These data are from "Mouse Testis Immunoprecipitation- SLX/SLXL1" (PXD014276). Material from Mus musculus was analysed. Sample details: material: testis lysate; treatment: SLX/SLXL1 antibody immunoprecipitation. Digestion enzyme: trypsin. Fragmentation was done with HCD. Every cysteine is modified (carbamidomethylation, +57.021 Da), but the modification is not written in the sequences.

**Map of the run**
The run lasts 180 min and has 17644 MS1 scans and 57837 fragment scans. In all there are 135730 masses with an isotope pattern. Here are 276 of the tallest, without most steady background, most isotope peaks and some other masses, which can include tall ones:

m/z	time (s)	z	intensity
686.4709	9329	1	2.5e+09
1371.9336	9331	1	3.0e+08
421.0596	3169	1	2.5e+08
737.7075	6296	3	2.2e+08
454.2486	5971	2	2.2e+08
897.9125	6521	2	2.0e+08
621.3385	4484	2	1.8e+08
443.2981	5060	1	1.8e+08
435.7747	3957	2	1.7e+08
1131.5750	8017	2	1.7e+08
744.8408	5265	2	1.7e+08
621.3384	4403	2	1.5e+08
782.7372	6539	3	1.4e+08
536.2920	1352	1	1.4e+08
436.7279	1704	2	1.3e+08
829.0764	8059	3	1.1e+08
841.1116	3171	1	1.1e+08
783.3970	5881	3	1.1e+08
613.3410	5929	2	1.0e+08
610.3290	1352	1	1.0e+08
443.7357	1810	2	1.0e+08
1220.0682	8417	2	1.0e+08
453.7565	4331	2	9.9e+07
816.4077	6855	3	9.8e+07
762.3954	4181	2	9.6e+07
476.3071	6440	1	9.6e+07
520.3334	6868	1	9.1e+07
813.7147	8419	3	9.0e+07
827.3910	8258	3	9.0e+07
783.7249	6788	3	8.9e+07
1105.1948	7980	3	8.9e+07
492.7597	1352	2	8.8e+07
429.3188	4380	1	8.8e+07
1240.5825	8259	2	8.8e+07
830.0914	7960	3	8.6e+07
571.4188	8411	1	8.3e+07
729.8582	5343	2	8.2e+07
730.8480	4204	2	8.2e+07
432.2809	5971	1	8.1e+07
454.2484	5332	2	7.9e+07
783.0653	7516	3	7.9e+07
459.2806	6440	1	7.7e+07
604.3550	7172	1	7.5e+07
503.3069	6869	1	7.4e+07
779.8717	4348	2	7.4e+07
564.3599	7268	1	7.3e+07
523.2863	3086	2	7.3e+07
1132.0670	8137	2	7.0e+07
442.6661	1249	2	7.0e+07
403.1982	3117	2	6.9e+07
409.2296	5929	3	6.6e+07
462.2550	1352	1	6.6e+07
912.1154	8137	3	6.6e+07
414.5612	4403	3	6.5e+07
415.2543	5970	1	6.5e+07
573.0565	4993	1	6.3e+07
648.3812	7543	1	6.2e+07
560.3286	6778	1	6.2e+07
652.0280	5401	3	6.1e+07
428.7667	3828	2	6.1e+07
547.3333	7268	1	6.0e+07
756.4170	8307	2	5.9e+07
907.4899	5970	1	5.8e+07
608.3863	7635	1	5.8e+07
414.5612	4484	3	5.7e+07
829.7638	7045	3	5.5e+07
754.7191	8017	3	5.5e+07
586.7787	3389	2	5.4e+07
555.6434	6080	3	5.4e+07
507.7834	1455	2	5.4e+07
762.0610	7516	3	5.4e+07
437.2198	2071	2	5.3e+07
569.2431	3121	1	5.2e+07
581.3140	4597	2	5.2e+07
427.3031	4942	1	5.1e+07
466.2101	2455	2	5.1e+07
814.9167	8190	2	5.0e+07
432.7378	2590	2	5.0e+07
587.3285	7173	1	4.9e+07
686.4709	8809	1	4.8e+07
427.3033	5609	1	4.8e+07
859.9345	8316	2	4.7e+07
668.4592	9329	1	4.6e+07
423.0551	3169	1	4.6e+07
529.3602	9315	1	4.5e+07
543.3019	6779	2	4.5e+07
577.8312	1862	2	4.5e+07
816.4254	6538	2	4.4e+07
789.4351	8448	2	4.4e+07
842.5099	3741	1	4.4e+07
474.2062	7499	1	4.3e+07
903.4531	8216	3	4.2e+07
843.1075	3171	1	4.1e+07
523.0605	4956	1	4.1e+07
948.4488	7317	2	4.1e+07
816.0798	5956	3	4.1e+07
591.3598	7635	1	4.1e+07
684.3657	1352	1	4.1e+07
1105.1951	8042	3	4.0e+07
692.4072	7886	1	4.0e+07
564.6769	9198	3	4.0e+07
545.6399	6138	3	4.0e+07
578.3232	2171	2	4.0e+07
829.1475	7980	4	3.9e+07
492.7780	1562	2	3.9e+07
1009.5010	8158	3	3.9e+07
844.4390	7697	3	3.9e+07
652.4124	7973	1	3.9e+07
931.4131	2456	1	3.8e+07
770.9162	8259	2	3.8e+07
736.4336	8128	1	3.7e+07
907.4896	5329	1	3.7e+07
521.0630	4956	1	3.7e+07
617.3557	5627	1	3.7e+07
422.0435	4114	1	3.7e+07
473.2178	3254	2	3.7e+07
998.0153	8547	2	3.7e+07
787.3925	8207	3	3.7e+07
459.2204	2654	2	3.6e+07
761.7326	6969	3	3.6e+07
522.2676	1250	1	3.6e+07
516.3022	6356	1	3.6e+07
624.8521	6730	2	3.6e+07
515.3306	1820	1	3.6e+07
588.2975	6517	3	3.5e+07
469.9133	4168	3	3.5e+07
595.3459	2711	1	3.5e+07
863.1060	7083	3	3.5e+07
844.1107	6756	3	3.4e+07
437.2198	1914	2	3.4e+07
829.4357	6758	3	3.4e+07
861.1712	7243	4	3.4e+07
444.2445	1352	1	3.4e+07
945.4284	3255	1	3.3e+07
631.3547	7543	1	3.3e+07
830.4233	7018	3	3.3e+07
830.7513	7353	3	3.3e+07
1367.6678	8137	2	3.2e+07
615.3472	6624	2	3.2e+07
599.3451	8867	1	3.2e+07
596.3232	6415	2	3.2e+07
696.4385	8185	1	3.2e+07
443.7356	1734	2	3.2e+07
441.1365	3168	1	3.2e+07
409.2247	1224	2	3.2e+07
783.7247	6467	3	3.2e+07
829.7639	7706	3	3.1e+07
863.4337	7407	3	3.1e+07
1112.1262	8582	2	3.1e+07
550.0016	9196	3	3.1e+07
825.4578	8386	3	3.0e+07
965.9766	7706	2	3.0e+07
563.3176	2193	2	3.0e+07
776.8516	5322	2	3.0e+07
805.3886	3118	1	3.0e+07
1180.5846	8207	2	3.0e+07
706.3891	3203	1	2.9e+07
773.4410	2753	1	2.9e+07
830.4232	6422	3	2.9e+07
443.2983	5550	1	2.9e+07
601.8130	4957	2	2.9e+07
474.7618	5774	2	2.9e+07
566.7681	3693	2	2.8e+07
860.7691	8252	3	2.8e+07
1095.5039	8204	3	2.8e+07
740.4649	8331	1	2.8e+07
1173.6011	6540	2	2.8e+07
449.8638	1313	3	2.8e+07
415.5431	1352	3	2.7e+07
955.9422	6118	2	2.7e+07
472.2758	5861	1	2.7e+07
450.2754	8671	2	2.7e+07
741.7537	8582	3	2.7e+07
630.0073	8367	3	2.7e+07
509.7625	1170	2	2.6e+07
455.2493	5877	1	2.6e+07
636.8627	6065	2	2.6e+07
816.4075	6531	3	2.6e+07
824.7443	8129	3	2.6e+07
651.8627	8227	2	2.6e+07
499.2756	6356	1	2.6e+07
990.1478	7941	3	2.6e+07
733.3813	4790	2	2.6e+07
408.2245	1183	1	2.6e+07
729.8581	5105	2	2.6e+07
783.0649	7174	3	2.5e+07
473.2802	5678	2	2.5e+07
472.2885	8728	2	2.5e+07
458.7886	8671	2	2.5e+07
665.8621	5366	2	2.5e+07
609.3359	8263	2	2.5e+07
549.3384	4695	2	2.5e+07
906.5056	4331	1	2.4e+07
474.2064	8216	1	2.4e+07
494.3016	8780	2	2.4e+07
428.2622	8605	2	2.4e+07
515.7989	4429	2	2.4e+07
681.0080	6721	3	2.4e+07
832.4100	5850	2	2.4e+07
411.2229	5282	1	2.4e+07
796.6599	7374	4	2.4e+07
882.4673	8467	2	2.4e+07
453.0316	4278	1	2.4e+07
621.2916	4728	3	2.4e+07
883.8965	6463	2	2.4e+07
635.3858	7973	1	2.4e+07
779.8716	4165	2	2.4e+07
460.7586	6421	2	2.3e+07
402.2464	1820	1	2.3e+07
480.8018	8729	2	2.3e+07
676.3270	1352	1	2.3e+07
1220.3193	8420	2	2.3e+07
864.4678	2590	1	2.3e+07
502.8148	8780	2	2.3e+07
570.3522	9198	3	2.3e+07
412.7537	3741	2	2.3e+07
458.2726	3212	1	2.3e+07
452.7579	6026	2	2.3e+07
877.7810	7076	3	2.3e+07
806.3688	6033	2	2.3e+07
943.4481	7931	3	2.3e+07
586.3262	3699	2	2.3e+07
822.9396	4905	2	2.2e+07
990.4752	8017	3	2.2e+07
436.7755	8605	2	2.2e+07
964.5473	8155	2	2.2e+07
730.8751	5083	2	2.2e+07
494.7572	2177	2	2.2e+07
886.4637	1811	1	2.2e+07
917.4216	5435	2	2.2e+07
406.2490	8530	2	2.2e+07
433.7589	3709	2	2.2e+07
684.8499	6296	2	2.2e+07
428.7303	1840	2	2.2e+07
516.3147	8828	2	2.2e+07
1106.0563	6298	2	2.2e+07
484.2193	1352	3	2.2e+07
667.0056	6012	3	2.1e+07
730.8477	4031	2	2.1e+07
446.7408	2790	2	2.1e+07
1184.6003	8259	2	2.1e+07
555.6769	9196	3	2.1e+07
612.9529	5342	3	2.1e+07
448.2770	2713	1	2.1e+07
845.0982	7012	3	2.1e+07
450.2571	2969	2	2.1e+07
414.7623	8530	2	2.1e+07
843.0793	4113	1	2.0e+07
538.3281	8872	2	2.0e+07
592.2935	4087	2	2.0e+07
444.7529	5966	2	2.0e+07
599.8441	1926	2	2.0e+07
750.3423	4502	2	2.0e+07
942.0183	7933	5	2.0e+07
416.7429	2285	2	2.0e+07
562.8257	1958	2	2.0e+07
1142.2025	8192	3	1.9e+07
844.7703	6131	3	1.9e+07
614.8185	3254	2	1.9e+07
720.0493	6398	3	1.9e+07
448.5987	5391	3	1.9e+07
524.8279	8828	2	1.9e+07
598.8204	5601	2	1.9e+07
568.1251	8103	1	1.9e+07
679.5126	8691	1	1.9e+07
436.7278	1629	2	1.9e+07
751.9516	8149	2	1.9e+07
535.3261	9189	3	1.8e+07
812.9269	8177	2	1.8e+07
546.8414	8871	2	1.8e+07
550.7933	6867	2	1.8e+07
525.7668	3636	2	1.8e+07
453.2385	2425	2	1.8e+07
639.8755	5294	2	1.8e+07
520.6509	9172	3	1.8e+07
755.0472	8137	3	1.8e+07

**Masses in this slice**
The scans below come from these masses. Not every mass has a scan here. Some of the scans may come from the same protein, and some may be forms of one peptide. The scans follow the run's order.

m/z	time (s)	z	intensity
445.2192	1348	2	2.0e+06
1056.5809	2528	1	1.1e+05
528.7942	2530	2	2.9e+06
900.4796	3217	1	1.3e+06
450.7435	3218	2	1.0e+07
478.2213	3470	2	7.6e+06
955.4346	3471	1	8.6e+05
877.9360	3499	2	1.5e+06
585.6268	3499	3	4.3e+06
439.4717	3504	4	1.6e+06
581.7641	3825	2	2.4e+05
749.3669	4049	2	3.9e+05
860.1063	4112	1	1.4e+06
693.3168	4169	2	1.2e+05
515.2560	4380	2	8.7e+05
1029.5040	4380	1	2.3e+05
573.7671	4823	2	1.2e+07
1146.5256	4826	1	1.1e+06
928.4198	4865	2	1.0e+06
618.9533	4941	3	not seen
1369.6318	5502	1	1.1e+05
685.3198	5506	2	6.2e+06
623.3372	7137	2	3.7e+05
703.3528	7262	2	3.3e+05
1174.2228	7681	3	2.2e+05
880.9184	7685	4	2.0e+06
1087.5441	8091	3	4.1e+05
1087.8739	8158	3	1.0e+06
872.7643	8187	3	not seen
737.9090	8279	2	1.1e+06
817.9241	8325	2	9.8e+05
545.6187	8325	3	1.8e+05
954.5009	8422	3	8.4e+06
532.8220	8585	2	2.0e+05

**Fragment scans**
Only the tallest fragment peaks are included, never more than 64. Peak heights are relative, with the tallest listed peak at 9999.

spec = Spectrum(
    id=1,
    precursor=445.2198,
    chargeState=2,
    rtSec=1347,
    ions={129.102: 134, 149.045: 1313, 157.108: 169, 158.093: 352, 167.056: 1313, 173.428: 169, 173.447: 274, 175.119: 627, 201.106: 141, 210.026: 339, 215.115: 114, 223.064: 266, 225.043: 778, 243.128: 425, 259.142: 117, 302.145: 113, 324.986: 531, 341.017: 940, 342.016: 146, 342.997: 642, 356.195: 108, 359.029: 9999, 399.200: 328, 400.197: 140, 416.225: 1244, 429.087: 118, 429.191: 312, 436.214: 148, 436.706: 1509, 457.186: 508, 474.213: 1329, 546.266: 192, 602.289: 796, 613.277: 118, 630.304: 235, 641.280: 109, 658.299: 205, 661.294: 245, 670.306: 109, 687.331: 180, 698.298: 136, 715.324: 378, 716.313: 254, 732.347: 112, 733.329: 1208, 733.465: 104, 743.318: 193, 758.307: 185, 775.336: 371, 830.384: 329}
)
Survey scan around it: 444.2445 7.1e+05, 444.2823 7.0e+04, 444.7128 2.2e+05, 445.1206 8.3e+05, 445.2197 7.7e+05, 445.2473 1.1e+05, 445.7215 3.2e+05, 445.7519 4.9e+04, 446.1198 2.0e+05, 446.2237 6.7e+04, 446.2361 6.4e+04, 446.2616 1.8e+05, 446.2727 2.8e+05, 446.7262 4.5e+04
Fragment assignments: 175.119 [y1 +R], 416.225 [y4 +PSG], 602.289 [y6 +GE], 733.329 [y7 +M], 474.213 [b4], 658.299 [b6 +PS], 715.324 [b7 +G], 157.108 [y1-18], 158.093 [y1-17], 215.115 [y2-17], 302.145 [y3-17], 399.200 [y4-17], 457.186 [b4-17], 698.298 [b7-17], 630.304 [a6], 436.214 [prec-18^2], 436.706 [prec-17^2]
Plausible peptides:
1. RMGEPSGR [near certain]
Protein: Tudor domain-containing protein 6 (Tdrd6, P61407)

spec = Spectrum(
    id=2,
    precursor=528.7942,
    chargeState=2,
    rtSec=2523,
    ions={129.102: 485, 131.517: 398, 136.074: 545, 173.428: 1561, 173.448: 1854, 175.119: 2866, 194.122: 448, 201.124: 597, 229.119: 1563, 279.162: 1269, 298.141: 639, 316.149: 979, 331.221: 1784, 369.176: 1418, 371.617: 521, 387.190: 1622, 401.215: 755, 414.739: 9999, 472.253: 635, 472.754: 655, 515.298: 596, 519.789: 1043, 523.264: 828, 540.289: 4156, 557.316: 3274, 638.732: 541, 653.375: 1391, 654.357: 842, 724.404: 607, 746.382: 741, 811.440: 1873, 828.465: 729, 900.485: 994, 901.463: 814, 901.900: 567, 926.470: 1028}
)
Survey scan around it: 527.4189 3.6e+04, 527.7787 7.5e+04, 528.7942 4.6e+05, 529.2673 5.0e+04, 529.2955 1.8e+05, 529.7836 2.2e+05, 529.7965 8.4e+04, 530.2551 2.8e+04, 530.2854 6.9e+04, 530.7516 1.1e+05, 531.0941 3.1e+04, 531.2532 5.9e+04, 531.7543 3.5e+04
Fragment assignments: 175.119 [y1 +R], 331.221 [y2 +R], 557.316 [y4 +PE], 279.162 [y4^2], 828.465 [y7 +SAL], 414.739 [y7^2], 472.253 [y8^2 +D], 229.119 [b2 +LD], 316.149 [b3 +S], 387.190 [b4 +A], 540.289 [y4-17], 653.375 [y5-17], 724.404 [y6-17], 811.440 [y7-17], 926.470 [y8-17], 298.141 [b3-18], 369.176 [b4-18], 201.124 [a2], 519.789 [prec-18^2], 472.754 [y8^2 M+1]
Plausible peptides:
1. LDSALPERR [near certain]
Protein: Tudor domain-containing protein 6 (Tdrd6, P61407)

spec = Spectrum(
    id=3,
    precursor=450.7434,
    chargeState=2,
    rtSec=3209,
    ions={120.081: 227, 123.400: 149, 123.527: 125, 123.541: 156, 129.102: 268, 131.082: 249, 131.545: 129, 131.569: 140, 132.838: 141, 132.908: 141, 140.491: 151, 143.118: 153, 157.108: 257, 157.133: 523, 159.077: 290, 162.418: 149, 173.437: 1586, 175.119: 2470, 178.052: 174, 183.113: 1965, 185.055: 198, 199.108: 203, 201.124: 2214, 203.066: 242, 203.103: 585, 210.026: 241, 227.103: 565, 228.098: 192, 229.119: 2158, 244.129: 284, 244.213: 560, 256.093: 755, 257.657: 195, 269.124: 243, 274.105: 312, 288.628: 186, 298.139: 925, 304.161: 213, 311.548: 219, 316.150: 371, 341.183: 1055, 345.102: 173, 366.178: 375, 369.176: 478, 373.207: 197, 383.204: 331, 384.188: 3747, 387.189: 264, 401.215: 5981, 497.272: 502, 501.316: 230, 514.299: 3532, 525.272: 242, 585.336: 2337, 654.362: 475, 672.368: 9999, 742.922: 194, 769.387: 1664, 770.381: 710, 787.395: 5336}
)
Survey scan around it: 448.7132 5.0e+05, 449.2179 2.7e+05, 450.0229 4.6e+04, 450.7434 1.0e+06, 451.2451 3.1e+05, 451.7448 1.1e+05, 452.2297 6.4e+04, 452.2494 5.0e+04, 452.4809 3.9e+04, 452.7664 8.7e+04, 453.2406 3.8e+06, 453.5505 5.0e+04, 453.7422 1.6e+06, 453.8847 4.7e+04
Relative to scan 2, the neutral mass is about 156.10 Da lighter. Recurring here: that scan's b2, b3, b4 and y1. Shifted by that mass: scan 2's y4 to 401.215 (y3 here), y7 to 672.368 (y6 here).
Fragment assignments: 175.119 [y1 +R], 304.161 [y2 +E], 401.215 [y3 +P], 514.299 [y4 +L], 585.336 [y5 +A], 672.368 [y6 +S], 787.395 [y7 +D], 229.119 [b2 +LD], 316.150 [b3 +S], 387.189 [b4 +A], 157.108 [y1-18], 383.204 [y3-18], 384.188 [y3-17], 497.272 [y4-17], 654.362 [y6-18], 769.387 [y7-18], 298.139 [b3-18], 369.176 [b4-18], 201.124 [a2], 131.082 [int(SA-28)], 159.077 [int(SA)], 185.055 [int(DS-18)], 199.108 [int(PE-28)], 203.066 [int(DS)], 227.103 [int(PE)], 256.093 [int(DSA-18)], 274.105 [int(DSA)]
Plausible peptides:
1. LDSALPER [near certain]
Protein: Tudor domain-containing protein 6 (Tdrd6, P61407)

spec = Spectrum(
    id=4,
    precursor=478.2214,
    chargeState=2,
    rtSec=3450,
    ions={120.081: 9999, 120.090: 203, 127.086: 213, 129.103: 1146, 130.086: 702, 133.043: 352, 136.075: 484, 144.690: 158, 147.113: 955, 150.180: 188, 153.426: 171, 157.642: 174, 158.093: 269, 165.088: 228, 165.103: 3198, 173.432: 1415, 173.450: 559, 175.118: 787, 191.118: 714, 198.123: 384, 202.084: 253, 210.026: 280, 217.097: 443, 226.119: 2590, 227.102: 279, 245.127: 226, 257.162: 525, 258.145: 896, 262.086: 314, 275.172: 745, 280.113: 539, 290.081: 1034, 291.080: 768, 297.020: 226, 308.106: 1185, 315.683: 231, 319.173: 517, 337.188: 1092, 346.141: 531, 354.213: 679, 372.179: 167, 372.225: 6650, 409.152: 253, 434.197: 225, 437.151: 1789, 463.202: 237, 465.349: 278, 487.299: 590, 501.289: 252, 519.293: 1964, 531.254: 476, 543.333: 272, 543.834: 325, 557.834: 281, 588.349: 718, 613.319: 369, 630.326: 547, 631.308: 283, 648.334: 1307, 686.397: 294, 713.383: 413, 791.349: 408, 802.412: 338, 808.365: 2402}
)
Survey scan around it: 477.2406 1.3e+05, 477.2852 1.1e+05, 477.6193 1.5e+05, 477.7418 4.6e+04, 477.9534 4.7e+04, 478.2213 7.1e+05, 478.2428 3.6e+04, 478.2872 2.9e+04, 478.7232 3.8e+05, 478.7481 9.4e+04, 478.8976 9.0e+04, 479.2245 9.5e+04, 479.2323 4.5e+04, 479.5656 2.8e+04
Fragment assignments: 147.113 [y1 +K], 275.172 [y2 +Q], 372.225 [y3 +P], 519.293 [y4 +F], 648.334 [y5 +E], 808.365 [y6 +C], 308.106 [b2 +FC], 437.151 [b3 +E], 129.103 [y1-18], 130.086 [y1-17], 257.162 [y2-18], 258.145 [y2-17], 354.213 [y3-18], 630.326 [y5-18], 631.308 [y5-17], 280.113 [a2], 409.152 [a3], 198.123 [int(PQ-28)], 226.119 [int(PQ)], 245.127 [int(FP)], 262.086 [int(CE-28)], 290.081 [int(CE)], 120.081 [imm(F)], 133.043 [imm(C(cam))]
Plausible peptides:
1. FCEFPQK [near certain]
Protein: Tudor domain-containing protein 6 (Tdrd6, P61407)

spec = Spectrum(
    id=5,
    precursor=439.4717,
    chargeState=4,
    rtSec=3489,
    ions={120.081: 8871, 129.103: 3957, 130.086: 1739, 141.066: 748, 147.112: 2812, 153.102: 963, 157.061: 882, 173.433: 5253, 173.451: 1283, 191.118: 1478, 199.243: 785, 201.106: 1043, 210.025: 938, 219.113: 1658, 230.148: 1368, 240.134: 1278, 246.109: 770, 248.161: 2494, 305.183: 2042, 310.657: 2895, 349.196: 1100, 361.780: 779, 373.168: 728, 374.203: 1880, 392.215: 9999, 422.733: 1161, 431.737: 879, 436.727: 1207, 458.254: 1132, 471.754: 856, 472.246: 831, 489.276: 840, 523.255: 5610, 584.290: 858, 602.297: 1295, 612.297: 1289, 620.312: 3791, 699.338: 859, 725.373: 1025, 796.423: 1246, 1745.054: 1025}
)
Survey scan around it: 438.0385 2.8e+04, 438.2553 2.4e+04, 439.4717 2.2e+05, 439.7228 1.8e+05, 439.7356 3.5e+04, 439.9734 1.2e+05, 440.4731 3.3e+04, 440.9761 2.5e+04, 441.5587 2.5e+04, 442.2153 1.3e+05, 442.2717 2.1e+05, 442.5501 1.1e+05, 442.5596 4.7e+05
Fragment assignments: 147.112 [y1 +K], 248.161 [y2 +T], 305.183 [y3 +G], 392.215 [y4 +S], 523.255 [y5 +M], 620.312 [y6 +P], 310.657 [y6^2], 129.103 [y1-18], 130.086 [y1-17], 374.203 [y4-18], 602.297 [y6-18], 240.134 [b2-18], 612.297 [b5-18], 436.727 [b7-18^2], 472.246 [b8-18^2], 230.148 [a2], 191.118 [int(FA-28)], 219.113 [int(FA)], 246.109 [int(ASS)], 120.081 [imm(F)]
Plausible peptides:
1. EKKEDIFASSPMSGTK [very likely]
Protein: Tudor domain-containing protein 6 (Tdrd6, P61407)

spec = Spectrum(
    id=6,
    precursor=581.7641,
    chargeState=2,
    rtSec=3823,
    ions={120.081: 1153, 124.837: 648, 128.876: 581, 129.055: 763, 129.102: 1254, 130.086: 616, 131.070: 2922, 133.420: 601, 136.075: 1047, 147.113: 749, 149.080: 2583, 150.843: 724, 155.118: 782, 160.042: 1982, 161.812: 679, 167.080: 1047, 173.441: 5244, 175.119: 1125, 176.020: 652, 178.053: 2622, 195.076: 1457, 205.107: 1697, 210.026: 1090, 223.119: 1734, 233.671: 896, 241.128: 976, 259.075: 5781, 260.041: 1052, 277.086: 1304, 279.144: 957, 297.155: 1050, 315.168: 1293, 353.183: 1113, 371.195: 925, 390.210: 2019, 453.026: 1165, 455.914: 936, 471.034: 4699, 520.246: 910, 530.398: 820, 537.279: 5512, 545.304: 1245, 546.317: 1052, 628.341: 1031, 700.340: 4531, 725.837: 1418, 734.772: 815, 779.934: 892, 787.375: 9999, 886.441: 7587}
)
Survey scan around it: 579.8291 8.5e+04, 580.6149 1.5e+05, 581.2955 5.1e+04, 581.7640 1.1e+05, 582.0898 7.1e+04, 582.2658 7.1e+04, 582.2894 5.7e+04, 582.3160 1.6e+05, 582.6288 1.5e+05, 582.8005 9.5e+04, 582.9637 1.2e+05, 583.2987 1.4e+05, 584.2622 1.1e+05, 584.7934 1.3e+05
Fragment assignments: 175.119 [y1 +R], 390.210 [y3 +SQ], 537.279 [y4 +F], 700.340 [y5 +Y], 787.375 [y6 +S], 886.441 [y7 +V], 277.086 [b2 +EM(ox)], 259.075 [b2-18], 120.081 [imm(F)], 136.075 [imm(Y)]
Plausible peptides:
1. EM(ox)VSYFSQR [near certain]
Protein: Tudor domain-containing protein 6 (Tdrd6, P61407)

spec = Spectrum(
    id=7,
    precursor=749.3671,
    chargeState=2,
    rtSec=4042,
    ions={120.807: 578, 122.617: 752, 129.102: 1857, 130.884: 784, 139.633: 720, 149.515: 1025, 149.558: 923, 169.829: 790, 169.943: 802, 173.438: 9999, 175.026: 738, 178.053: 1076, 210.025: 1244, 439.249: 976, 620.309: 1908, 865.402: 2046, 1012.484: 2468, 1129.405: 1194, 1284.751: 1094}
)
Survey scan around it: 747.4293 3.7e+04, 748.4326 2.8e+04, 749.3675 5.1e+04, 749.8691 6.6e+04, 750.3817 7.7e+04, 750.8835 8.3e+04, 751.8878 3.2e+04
Fragment assignments: 620.309 [y6], 865.402 [y9 +ASS], 1012.484 [y10 +F], 129.102 [y1-18]
Plausible peptides:
1. KEDIFASSPMSGTK [toss-up]
Protein: Tudor domain-containing protein 6 (Tdrd6, P61407), if the peptide is right

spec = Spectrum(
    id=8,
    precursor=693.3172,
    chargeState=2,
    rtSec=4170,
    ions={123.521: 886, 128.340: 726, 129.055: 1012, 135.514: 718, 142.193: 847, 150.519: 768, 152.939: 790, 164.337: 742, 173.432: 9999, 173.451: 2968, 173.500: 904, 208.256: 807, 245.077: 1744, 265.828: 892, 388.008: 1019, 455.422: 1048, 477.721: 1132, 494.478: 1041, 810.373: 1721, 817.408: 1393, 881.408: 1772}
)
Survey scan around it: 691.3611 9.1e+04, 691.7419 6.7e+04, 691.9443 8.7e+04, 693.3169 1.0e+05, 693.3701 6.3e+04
Fragment assignments: 810.373 [y8], 881.408 [y9 +A], 245.077 [b2 +ED], 817.408 [y9-64]
Plausible peptides:
1. EDIFASSPM(ox)SGTK [very likely]
Protein: Tudor domain-containing protein 6 (Tdrd6, P61407)

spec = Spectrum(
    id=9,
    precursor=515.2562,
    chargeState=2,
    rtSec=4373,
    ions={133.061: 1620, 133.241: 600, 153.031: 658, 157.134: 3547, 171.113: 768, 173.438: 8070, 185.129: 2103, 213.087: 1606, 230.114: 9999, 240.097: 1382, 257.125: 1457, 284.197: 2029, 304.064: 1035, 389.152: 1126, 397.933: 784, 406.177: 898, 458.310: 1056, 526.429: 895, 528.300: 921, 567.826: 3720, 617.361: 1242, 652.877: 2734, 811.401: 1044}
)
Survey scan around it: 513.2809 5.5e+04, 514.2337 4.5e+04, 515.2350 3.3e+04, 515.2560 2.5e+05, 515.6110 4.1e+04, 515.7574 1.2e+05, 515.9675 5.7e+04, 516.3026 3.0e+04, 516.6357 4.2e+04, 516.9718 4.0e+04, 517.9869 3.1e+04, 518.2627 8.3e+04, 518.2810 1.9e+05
Fragment assignments: 133.061 [y1 +N], 230.114 [y2 +P], 185.129 [b2 +AL], 284.197 [b3 +V], 213.087 [y2-17], 157.134 [a2], 257.125 [int(QQ)], 389.152 [int(MEQ)]
Plausible peptides:
1. ALVMEQQPN [near certain]
Protein: Tudor domain-containing protein 6 (Tdrd6, P61407)

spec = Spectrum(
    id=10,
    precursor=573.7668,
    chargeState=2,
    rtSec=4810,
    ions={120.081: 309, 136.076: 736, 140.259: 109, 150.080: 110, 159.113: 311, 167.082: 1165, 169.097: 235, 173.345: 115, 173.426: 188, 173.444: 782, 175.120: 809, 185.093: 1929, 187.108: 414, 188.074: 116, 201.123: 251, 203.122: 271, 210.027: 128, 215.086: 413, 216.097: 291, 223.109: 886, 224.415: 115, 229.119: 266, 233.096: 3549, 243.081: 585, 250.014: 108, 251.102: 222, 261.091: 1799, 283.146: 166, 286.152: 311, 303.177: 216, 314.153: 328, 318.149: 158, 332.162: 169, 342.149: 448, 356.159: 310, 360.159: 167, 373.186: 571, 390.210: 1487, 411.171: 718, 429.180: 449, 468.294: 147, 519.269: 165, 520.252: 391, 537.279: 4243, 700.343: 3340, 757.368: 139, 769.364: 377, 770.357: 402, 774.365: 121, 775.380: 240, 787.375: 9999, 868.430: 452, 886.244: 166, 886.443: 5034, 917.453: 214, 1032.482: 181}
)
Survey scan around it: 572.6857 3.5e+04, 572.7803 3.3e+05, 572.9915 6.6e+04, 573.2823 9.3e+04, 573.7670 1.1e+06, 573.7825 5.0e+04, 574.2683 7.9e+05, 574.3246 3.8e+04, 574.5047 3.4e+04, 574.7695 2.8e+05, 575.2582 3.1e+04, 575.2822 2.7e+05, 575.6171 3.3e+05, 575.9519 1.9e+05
Relative to scan 6, this peptide measures about 15.99 Da lighter. Shared peaks include that scan's y1, y3, y4, y5, y6 and y7. Moved by the same mass: that scan's b2 to 261.091.
Fragment assignments: 175.120 [y1 +R], 303.177 [y2 +Q], 390.210 [y3 +S], 537.279 [y4 +F], 700.343 [y5 +Y], 787.375 [y6 +S], 886.443 [y7 +V], 261.091 [b2 +EM], 360.159 [b3 +V], 286.152 [y2-17], 373.186 [y3-17], 519.269 [y4-18], 520.252 [y4-17], 769.364 [y6-18], 868.430 [y7-18], 243.081 [b2-18], 342.149 [b3-18], 429.180 [b4-18], 233.096 [a2], 332.162 [a3], 159.113 [int(VS-28)], 169.097 [int(VS-18)], 187.108 [int(VS)], 216.097 [int(SQ)], 223.109 [int(SY-28)], 251.102 [int(SY)], 318.149 [int(MVS)], 120.081 [imm(F)], 136.076 [imm(Y)]
Plausible peptides:
1. EMVSYFSQR [near certain]
Protein: Tudor domain-containing protein 6 (Tdrd6, P61407)

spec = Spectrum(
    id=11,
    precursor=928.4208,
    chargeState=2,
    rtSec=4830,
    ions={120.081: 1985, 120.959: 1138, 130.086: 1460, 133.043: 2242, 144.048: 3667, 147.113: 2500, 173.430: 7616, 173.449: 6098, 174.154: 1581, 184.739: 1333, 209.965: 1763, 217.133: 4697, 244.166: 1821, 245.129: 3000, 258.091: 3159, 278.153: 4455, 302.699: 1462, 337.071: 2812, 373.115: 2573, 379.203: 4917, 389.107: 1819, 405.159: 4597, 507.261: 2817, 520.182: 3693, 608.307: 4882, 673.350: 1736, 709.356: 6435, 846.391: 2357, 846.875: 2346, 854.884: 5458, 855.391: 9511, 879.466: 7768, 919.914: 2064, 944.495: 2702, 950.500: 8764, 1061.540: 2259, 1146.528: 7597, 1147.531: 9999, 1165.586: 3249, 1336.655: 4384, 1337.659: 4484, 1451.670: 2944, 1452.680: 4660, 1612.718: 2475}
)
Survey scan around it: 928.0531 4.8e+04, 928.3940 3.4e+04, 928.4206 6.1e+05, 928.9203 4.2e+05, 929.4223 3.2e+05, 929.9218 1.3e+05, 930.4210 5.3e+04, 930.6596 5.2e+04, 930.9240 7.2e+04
Fragment assignments: 147.113 [y1 +K], 278.153 [y2 +M], 379.203 [y3 +T], 507.261 [y4 +Q], 608.307 [y5 +T], 709.356 [y6 +T], 879.466 [y8 +GL], 950.500 [y9 +A], 1165.586 [y11 +SQ], 1336.655 [y13 +GN], 1451.670 [y14 +N(deam)], 854.884 [y16^2 +PC], 245.129 [b2 +FP], 405.159 [b3 +C], 520.182 [b4 +N(deam)], 130.086 [y1-17], 1061.540 [y10-17], 217.133 [a2], 919.914 [prec-17^2], 258.091 [int(PC)], 373.115 [int(PCN(deam))], 120.081 [imm(F)], 133.043 [imm(C(cam))], 855.391 [y16^2 M+1], 1337.659 [y13 M+1], 1452.680 [y14 M+1]
Plausible peptides:
1. FPCN(deam)GNSQAGLTTQTMK [very likely]
Protein: Tudor domain-containing protein 6 (Tdrd6, P61407)

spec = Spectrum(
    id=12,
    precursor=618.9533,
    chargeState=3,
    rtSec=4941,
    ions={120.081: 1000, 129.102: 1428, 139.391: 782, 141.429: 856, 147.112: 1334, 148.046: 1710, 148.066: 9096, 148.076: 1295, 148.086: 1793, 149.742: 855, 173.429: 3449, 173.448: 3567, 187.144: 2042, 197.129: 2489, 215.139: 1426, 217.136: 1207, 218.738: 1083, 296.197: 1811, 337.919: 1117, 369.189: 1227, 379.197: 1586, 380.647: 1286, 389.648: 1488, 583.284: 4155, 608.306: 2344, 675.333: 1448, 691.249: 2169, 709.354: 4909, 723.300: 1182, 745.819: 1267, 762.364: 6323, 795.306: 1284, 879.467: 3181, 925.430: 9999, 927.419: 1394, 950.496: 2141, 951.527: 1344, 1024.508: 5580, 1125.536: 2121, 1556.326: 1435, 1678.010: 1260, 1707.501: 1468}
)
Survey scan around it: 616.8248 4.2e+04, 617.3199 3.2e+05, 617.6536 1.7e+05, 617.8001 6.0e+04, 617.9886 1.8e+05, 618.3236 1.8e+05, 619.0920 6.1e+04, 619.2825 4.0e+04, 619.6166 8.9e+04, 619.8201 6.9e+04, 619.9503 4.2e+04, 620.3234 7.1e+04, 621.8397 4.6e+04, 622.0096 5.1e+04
Relative to scan 11, this peptide measures about 0.99 Da lighter. Recurring here: that scan's y1, y3, y5, y6, y8 and y9.
Fragment assignments: 147.112 [y1 +K], 379.197 [y3 +TM], 608.306 [y5 +TQ], 709.354 [y6 +T], 879.467 [y8 +GL], 950.496 [y9 +A], 129.102 [y1-18], 120.081 [imm(F)]
Plausible peptides:
1. FPCNGNSQAGLTTQTMK [very likely]
Protein: Tudor domain-containing protein 6 (Tdrd6, P61407)

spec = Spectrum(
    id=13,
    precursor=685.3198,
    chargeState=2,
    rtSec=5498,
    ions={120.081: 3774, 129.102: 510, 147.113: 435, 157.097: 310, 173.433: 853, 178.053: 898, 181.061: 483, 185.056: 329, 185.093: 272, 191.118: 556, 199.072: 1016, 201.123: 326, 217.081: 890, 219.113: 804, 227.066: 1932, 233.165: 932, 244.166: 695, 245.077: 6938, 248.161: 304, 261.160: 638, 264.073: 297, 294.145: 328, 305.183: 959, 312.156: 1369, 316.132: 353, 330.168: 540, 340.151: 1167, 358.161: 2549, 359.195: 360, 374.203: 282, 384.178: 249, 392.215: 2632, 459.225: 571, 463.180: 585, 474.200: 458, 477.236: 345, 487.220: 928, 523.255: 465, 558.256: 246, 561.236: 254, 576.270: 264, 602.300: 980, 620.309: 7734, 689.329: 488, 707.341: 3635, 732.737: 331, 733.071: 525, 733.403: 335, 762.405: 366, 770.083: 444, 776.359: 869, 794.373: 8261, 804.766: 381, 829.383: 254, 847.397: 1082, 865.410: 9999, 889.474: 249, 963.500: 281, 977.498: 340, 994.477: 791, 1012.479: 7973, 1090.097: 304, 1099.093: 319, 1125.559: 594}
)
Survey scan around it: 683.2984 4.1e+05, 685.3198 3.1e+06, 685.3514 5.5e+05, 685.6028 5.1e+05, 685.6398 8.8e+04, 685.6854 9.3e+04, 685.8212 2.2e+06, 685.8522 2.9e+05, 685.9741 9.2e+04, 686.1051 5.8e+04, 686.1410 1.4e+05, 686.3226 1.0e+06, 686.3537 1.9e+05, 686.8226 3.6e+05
Against scan 8, the neutral mass is about 15.99 Da lighter. Shared peaks include scan 8's b2. Moved by the same mass: scan 8's y8 to 794.373, y9 to 865.410.
Fragment assignments: 147.113 [y1 +K], 248.161 [y2 +T], 305.183 [y3 +G], 392.215 [y4 +S], 523.255 [y5 +M], 620.309 [y6 +P], 707.341 [y7 +S], 794.373 [y8 +S], 865.410 [y9 +A], 1012.479 [y10 +F], 1125.559 [y11 +I], 245.077 [b2 +ED], 358.161 [b3 +I], 576.270 [b5 +FA], 129.102 [y1-18], 374.203 [y4-18], 602.300 [y6-18], 689.329 [y7-18], 776.359 [y8-18], 994.477 [y10-18], 227.066 [b2-18], 340.151 [b3-18], 487.220 [b4-18], 558.256 [b5-18], 217.081 [a2], 330.168 [a3], 157.097 [int(SP-28)], 185.093 [int(SP)], 191.118 [int(FA-28)], 219.113 [int(FA)], 233.165 [int(IF-28)], 261.160 [int(IF)], 316.132 [int(SPM)], 474.200 [int(PMSGT)], 120.081 [imm(F)]
Plausible peptides:
1. EDIFASSPMSGTK [near certain]
Protein: Tudor domain-containing protein 6 (Tdrd6, P61407)

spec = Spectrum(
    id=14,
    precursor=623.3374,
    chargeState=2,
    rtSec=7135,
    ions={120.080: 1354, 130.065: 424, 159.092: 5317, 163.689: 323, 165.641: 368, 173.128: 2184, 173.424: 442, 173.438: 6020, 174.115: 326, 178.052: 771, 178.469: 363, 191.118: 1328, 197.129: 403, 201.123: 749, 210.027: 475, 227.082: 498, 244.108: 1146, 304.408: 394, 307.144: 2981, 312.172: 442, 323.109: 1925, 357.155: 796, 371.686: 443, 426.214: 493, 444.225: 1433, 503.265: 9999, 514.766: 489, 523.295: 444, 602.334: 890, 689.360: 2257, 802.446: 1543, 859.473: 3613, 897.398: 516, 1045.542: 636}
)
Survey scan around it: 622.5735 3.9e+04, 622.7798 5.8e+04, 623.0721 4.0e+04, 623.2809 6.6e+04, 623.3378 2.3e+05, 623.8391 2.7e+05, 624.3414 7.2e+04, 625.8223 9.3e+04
Fragment assignments: 307.144 [y2 +CK], 503.265 [y4 +PV], 602.334 [y5 +V], 689.360 [y6 +S], 802.446 [y7 +L], 859.473 [y8 +G], 1045.542 [y9 +W], 201.123 [b2 +SL], 444.225 [b4 +WG], 514.766 [y9-17^2], 426.214 [b4-18], 173.128 [a2], 197.129 [int(VP)], 244.108 [int(WG)], 159.092 [imm(W)]
Plausible peptides:
1. SLWGLSVPVCK [near certain]
Protein: Tudor domain-containing protein 6 (Tdrd6, P61407)

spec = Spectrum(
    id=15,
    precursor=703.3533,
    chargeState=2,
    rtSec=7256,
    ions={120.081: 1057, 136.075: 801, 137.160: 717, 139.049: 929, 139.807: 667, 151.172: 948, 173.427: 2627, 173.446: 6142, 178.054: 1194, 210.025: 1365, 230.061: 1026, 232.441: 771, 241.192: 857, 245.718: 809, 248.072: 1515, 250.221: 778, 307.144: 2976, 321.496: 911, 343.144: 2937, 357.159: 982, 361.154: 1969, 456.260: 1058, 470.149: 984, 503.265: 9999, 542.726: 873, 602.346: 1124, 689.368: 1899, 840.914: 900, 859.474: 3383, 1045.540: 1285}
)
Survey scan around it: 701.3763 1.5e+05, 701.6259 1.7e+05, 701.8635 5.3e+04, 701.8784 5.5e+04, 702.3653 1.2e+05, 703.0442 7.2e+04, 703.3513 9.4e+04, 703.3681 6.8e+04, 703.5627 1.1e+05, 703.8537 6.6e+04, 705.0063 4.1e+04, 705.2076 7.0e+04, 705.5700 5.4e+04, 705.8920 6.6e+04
Relative to scan 14, the neutral mass is about 160.03 Da heavier. Shared peaks include that scan's y2, y4, y6, y8 and y9. Moved by the same mass: that scan's b2 to 361.154 (b3 here).
Fragment assignments: 307.144 [y2 +CK], 503.265 [y4 +PV], 689.368 [y6 +SV], 859.474 [y8 +GL], 1045.540 [y9 +W], 248.072 [b2 +CS], 361.154 [b3 +L], 230.061 [b2-18], 343.144 [b3-18], 357.159 [int(PVC)]
Plausible peptides:
1. CSLWGLSVPVCK [near certain]
Protein: Tudor domain-containing protein 6 (Tdrd6, P61407)

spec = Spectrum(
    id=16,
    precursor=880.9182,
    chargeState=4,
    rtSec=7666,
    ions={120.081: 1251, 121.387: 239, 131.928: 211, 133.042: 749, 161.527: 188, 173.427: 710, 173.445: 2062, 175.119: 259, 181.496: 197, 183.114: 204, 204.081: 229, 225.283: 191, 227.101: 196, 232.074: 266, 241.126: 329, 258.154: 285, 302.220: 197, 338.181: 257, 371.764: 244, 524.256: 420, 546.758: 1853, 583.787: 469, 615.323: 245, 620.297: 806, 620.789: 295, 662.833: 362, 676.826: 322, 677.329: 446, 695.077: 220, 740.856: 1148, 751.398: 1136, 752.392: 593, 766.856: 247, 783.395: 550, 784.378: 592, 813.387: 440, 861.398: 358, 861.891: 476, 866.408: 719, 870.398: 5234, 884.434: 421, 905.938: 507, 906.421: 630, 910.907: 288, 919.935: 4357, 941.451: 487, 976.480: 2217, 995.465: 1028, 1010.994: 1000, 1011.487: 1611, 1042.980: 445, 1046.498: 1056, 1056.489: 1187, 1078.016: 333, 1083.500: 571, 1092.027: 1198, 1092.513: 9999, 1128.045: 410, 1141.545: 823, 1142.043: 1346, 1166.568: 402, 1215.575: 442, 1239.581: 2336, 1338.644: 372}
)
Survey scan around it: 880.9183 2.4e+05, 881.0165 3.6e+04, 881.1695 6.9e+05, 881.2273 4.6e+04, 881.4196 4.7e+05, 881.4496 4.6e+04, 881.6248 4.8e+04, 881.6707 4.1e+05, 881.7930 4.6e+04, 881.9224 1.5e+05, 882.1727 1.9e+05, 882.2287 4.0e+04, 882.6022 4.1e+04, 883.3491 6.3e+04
Fragment assignments: 175.119 [y1 +R], 338.181 [y2 +Y], 524.256 [y3 +W], 751.398 [y5 +NL], 866.408 [y6 +D], 995.465 [y7 +E], 1092.513 [y8 +P], 546.758 [y8^2], 1239.581 [y9 +F], 620.297 [y9^2], 1338.644 [y10 +V], 258.154 [b2 +TR], 783.395 [b6], 884.434 [b7 +T], 941.451 [b8 +G], 1166.568 [b10 +PQ], 583.787 [b10^2], 676.826 [b11^2 +W], 740.856 [b12^2 +Q], 784.378 [b13^2 +S], 870.398 [b15^2 +GD], 919.935 [b16^2 +V], 976.480 [b17^2 +I], 1056.489 [b18^2 +C], 1092.027 [b19^2 +A], 1141.545 [b20^2 +V], 241.126 [b2-17], 861.398 [b15-18^2], 861.891 [b15-17^2], 1083.500 [b19-17^2], 204.081 [int(CA-28)], 227.101 [int(PE)], 232.074 [int(CA)], 120.081 [imm(F)], 133.042 [imm(C(cam))], 677.329 [b11^2 M+1], 1142.043 [b20^2 M+1]
Plausible peptides:
1. TRPQYHTGPQWQSGDVICAVFPEDNLWYR [near certain]
Protein: Tudor domain-containing protein 6 (Tdrd6, P61407)

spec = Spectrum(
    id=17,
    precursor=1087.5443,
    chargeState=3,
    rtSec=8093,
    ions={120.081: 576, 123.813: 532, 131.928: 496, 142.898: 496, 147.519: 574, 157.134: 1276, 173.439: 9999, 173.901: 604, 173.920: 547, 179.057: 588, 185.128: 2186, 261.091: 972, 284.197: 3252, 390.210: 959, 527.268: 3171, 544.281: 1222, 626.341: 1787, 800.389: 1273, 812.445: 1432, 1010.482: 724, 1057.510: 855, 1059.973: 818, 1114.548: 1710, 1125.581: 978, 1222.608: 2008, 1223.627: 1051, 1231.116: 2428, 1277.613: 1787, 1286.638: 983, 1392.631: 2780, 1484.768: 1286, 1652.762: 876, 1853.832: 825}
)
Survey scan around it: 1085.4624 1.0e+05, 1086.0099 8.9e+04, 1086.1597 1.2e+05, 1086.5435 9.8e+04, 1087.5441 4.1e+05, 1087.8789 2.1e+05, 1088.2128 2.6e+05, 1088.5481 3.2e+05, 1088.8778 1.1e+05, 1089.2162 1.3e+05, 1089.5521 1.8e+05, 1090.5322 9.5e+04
Fragment assignments: 390.210 [y3 +TNR], 527.268 [y4 +H], 626.341 [y5 +V], 812.445 [y7 +SV], 1057.510 [y9 +NM], 1114.548 [y10 +G], 1277.613 [y11 +Y], 1392.631 [y12 +D], 1652.762 [y14 +FI], 1125.581 [y20^2], 1231.116 [y22^2 +PN], 185.128 [b2 +AL], 284.197 [b3 +V], 544.281 [b5 +ME], 800.389 [b7 +QQ], 1222.608 [y22-17^2], 1286.638 [y23-17^2], 157.134 [a2], 261.091 [int(ME)], 120.081 [imm(F)]
Plausible peptides:
1. ALVMEQQPNGLLSVQFIDYGNMSVVHTNR [near certain]
Protein: Tudor domain-containing protein 6 (Tdrd6, P61407)

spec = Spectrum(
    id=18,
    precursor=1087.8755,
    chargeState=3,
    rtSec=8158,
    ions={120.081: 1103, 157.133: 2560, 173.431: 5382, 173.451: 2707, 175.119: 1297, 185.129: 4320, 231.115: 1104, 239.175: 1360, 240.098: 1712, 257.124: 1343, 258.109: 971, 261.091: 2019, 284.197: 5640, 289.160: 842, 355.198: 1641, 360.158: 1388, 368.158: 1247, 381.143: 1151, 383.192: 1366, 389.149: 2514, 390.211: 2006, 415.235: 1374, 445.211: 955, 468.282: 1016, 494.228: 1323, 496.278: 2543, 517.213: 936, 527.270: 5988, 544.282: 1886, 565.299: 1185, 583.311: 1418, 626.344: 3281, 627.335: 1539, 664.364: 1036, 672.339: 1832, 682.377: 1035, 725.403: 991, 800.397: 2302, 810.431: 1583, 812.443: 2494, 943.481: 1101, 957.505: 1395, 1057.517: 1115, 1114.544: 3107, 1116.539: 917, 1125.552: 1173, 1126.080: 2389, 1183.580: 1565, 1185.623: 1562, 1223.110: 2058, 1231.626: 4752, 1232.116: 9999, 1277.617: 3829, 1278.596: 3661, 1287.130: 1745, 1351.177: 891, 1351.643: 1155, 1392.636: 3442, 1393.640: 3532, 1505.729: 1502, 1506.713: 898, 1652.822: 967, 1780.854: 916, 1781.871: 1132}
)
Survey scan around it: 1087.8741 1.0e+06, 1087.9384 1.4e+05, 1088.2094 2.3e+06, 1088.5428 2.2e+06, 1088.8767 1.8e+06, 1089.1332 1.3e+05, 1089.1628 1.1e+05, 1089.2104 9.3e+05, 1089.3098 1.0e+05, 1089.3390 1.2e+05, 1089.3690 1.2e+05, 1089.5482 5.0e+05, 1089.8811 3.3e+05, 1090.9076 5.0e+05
Compared with scan 17, this peptide measures about 0.99 Da heavier. The peaks in common include that scan's y3, y4, y5, y7, y9, y10, y11 and y12. Moved by the same mass, divided by the ion's charge: that scan's y22^2 to 1231.626.
Fragment assignments: 175.119 [y1 +R], 289.160 [y2 +N], 390.211 [y3 +T], 527.270 [y4 +H], 626.344 [y5 +V], 725.403 [y6 +V], 812.443 [y7 +S], 943.481 [y8 +M], 1057.517 [y9 +N], 1114.544 [y10 +G], 1277.617 [y11 +Y], 1392.636 [y12 +D], 1505.729 [y13 +I], 1780.854 [y15 +QF], 1125.552 [y20^2], 1231.626 [y22^2 +PN(deam)], 185.129 [b2 +AL], 284.197 [b3 +V], 415.235 [b4 +M], 544.282 [b5 +E], 672.339 [b6 +Q], 800.397 [b7 +Q], 1223.110 [y22-17^2], 1287.130 [y23-17^2], 1351.177 [y24-17^2], 157.133 [a2], 231.115 [int(VM)], 240.098 [int(EQ-18)], 257.124 [int(QQ)], 258.109 [int(EQ)], 261.091 [int(ME)], 360.158 [int(VME)], 383.192 [int(PN(deam)GL)], 389.149 [int(MEQ)], 496.278 [int(PN(deam)GLL)], 517.213 [int(MEQQ)], 583.311 [int(PN(deam)GLLS)], 120.081 [imm(F)], 1393.640 [y12 M+1], 1781.871 [y15 M+1]
Plausible peptides:
1. ALVMEQQPN(deam)GLLSVQFIDYGNMSVVHTNR [very likely]
Protein: Tudor domain-containing protein 6 (Tdrd6, P61407)

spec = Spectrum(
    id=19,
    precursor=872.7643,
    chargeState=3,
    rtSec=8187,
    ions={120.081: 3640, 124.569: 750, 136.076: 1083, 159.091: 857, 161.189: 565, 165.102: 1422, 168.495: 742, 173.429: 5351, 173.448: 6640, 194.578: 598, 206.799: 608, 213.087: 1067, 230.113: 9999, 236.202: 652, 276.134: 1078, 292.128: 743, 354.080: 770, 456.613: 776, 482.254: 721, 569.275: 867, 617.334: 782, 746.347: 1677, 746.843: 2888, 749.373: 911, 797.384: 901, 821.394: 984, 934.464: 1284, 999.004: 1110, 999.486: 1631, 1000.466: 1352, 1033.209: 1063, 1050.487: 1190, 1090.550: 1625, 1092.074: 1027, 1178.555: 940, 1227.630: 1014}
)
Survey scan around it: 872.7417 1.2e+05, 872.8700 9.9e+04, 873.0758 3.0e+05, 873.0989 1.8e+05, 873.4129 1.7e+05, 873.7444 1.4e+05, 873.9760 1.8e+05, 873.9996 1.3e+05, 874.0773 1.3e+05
Fragment assignments: 821.394 [y7], 934.464 [y8 +I], 1090.550 [y10 +GV], 1227.630 [y11 +H], 999.004 [y18^2], 276.134 [b2 +FQ], 120.081 [imm(F)], 159.091 [imm(W)]
Plausible peptides:
1. FQGTWEVILADEHGVIAEDMISR [very likely]
Protein: Tudor domain-containing protein 6 (Tdrd6, P61407)

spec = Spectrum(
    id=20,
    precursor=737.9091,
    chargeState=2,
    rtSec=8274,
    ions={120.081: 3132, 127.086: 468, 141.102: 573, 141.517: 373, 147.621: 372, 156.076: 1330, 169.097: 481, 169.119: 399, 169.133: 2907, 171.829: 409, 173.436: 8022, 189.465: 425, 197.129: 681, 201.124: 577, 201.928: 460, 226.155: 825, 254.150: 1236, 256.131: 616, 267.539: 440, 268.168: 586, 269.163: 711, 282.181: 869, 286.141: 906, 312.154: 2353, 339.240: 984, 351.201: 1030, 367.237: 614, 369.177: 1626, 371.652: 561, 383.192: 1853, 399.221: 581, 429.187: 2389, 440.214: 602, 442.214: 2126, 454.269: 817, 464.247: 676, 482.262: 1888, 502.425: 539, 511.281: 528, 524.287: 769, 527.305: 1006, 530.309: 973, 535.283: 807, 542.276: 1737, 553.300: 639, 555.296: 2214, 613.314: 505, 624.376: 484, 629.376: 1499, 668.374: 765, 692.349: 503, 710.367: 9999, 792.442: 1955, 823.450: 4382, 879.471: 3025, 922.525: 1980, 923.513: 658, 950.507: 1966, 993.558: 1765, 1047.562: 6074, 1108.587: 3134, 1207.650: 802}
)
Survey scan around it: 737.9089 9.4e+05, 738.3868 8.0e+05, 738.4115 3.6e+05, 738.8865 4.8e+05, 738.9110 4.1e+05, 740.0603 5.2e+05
Fragment assignments: 156.076 [y1 +H], 269.163 [y2 +L], 429.187 [y3 +C], 542.276 [y4 +L], 613.314 [y5 +A], 710.367 [y6 +P], 823.450 [y7 +L], 922.525 [y8 +V], 993.558 [y9 +A], 1108.587 [y10 +D], 1207.650 [y11 +V], 268.168 [b3 +LGP], 367.237 [b4 +V], 482.262 [b5 +D], 553.300 [b6 +A], 464.247 [b5-18], 535.283 [b6-18], 339.240 [a4], 454.269 [a5], 254.150 [int(GPV)], 282.181 [int(LPA)], 286.141 [int(VDA)], 312.154 [int(PVD)], 369.177 [int(GPVD)], 383.192 [int(PVDA)], 442.214 [int(PALC)], 555.296 [int(PALCL)]
Plausible peptides:
1. LGPVDAVLPALCLH [near certain]
Protein: Tudor domain-containing protein 6 (Tdrd6, P61407)

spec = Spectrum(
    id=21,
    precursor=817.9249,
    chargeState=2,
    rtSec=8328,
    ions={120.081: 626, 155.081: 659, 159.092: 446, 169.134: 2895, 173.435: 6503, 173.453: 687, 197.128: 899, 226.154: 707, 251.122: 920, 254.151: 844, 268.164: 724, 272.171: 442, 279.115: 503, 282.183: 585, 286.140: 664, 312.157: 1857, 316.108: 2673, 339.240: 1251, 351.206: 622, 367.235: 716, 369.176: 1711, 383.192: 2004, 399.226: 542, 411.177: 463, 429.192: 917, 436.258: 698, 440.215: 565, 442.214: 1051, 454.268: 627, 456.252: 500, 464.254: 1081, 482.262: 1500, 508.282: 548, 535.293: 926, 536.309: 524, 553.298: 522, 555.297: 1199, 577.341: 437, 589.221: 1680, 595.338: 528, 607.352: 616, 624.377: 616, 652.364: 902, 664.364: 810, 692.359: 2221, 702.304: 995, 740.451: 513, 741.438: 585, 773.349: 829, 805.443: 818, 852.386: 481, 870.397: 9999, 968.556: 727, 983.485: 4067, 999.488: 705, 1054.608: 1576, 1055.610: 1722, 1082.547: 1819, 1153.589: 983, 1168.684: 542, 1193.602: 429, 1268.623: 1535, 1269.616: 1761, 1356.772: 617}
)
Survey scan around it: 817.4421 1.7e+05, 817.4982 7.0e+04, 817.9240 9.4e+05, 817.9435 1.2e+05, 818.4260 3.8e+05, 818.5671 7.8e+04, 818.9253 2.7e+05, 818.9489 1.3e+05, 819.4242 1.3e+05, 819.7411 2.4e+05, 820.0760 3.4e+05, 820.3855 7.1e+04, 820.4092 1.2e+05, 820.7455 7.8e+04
Compared with scan 20, the neutral mass is about 160.03 Da heavier. Shared peaks include scan 20's b3, b4, b5 and b6. Shifted by that mass: scan 20's y1 to 316.108 (y2 here), y2 to 429.192 (y3 here), y3 to 589.221 (y4 here), y4 to 702.304 (y5 here), y5 to 773.349 (y6 here).
Fragment assignments: 316.108 [y2 +HC], 429.192 [y3 +L], 589.221 [y4 +C], 702.304 [y5 +L], 773.349 [y6 +A], 870.397 [y7 +P], 983.485 [y8 +L], 1082.547 [y9 +V], 1153.589 [y10 +A], 1268.623 [y11 +D], 268.164 [b3 +LGP], 367.235 [b4 +V], 482.262 [b5 +D], 553.298 [b6 +A], 652.364 [b7 +V], 464.254 [b5-18], 535.293 [b6-18], 339.240 [a4], 454.268 [a5], 624.377 [a7], 155.081 [int(GP)], 169.134 [int(PV-28)], 197.128 [int(PV)], 254.151 [int(GPV)], 282.183 [int(LPA)], 286.140 [int(VDA)], 312.157 [int(PVD)], 369.176 [int(GPVD)], 383.192 [int(PVDA)], 399.226 [int(DAVL)], 442.214 [int(PALC)], 555.297 [int(PALCL)], 692.359 [int(PALCLH)], 1269.616 [y11 M+1]
Plausible peptides:
1. LGPVDAVLPALCLHC [near certain]
Protein: Tudor domain-containing protein 6 (Tdrd6, P61407)

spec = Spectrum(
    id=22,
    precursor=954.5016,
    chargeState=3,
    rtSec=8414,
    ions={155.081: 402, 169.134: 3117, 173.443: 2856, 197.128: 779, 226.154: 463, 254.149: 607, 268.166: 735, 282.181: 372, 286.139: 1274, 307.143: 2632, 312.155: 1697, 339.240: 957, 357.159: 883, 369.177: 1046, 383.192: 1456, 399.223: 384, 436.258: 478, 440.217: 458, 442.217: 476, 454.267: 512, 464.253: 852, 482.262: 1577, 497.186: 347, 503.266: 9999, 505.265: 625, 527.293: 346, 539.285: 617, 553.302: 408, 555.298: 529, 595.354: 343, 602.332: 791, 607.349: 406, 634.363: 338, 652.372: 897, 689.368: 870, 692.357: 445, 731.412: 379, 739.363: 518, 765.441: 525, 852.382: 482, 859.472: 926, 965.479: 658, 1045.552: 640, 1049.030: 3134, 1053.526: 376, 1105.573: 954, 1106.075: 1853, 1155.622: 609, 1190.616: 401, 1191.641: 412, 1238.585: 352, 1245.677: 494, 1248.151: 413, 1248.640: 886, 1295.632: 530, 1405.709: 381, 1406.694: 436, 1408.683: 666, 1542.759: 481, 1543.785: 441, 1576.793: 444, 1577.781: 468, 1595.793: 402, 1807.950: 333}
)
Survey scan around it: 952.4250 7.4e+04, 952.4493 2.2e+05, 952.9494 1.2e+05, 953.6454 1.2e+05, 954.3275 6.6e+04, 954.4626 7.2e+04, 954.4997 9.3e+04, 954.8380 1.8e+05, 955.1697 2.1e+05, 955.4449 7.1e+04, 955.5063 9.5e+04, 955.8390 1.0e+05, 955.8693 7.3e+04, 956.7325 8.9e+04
Relative to scan 21, this peptide measures about 1226.65 Da heavier. The peaks in common include scan 21's b3, b5, b6 and b7. Shifted by that mass: that scan's y2 to 1542.759 (y13 here).
Fragment assignments: 307.143 [y2 +CK], 503.266 [y4 +PV], 602.332 [y5 +V], 689.368 [y6 +S], 859.472 [y8 +GL], 1045.552 [y9 +W], 1245.677 [y11 +SL], 1405.709 [y12 +C], 1542.759 [y13 +H], 1049.030 [y18^2], 1105.573 [y19^2 +L], 1190.616 [y21^2 +AV], 1248.151 [y22^2 +D], 268.166 [b3 +LGP], 482.262 [b5 +VD], 553.302 [b6 +A], 652.372 [b7 +V], 765.441 [b8 +L], 464.253 [b5-18], 634.363 [b7-18], 454.267 [a5], 155.081 [int(GP)], 169.134 [int(PV-28)], 197.128 [int(PV)], 254.149 [int(GPV)], 282.181 [int(LPA)], 286.139 [int(VDA)], 312.155 [int(PVD)], 357.159 [int(PVC)], 369.177 [int(GPVD)], 383.192 [int(PVDA)], 399.223 [int(DAVL)], 555.298 [int(PALCL)], 692.357 [int(PALCLH)], 1106.075 [y19^2 M+1]
Plausible peptides:
1. LGPVDAVLPALCLHCSLWGLSVPVCK [near certain]
Protein: Tudor domain-containing protein 6 (Tdrd6, P61407)

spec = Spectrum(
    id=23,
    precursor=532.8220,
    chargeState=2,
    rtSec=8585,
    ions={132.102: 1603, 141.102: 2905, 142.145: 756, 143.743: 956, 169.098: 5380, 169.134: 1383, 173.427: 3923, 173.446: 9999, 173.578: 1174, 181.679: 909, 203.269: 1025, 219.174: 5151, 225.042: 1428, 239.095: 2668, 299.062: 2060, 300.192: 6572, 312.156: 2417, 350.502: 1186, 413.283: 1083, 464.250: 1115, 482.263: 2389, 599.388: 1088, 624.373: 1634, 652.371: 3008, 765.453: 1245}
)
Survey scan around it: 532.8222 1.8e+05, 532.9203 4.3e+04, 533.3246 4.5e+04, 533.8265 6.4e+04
Compared with scan 20, the neutral mass is about 410.17 Da lighter. Recurring here: that scan's b5. Shifted by that mass: scan 20's y4 to 132.102 (y1 here), y6 to 300.192 (y3 here), y7 to 413.283 (y4 here).
Fragment assignments: 132.102 [y1 +L], 300.192 [y3 +PA], 413.283 [y4 +L], 482.263 [b5], 652.371 [b7 +AV], 765.453 [b8 +L], 464.250 [b5-18], 624.373 [a7], 312.156 [int(PVD)]
Plausible peptides:
1. LGPVDAVLPAL [very likely]
Protein: Tudor domain-containing protein 6 (Tdrd6, P61407)

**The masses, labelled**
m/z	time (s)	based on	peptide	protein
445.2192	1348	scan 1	RMGEPSGR	Tdrd6
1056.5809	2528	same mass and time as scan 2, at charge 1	LDSALPERR	Tdrd6
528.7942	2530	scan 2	LDSALPERR	Tdrd6
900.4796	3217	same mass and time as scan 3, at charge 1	LDSALPER	Tdrd6
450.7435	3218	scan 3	LDSALPER	Tdrd6
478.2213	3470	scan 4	FCEFPQK	Tdrd6
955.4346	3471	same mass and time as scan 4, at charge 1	FCEFPQK	Tdrd6
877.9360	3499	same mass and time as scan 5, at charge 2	EKKEDIFASSPMSGTK	Tdrd6
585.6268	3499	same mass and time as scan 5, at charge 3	EKKEDIFASSPMSGTK	Tdrd6
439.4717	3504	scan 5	EKKEDIFASSPMSGTK	Tdrd6
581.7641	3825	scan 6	EM(ox)VSYFSQR	Tdrd6
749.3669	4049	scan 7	KEDIFASSPMSGTK (uncertain)	Tdrd6, if the peptide is right
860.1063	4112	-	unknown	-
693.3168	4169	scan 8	EDIFASSPM(ox)SGTK	Tdrd6
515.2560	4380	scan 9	ALVMEQQPN	Tdrd6
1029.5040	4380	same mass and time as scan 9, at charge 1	ALVMEQQPN	Tdrd6
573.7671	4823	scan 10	EMVSYFSQR	Tdrd6
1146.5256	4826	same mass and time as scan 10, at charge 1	EMVSYFSQR	Tdrd6
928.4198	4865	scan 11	FPCN(deam)GNSQAGLTTQTMK	Tdrd6
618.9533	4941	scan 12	FPCNGNSQAGLTTQTMK	Tdrd6
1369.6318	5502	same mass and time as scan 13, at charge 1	EDIFASSPMSGTK	Tdrd6
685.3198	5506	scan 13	EDIFASSPMSGTK	Tdrd6
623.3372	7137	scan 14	SLWGLSVPVCK	Tdrd6
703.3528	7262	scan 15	CSLWGLSVPVCK	Tdrd6
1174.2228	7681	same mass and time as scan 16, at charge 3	TRPQYHTGPQWQSGDVICAVFPEDNLWYR	Tdrd6
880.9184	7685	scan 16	TRPQYHTGPQWQSGDVICAVFPEDNLWYR	Tdrd6
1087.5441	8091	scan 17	ALVMEQQPNGLLSVQFIDYGNMSVVHTNR	Tdrd6
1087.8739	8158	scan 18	ALVMEQQPN(deam)GLLSVQFIDYGNMSVVHTNR	Tdrd6
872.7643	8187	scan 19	FQGTWEVILADEHGVIAEDMISR	Tdrd6
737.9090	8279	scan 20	LGPVDAVLPALCLH	Tdrd6
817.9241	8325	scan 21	LGPVDAVLPALCLHC	Tdrd6
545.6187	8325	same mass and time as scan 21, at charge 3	LGPVDAVLPALCLHC	Tdrd6
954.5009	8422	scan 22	LGPVDAVLPALCLHCSLWGLSVPVCK	Tdrd6
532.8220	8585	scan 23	LGPVDAVLPAL	Tdrd6

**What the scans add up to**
- Scans 1, 2, 3, 4, 5, 6, 8, 9, 10, 11, 12, 13, 14, 15, 16, 17, 18, 19, 20, 21, 22 and 23: 18 peptides of Tudor domain-containing protein 6 (Tdrd6, P61407). These scans cover residues 1262-1293, 1299-1305, 1349-1406, 1410-1444 and 1457-1496 of its 2134 residues. Scan 7 may belong here too.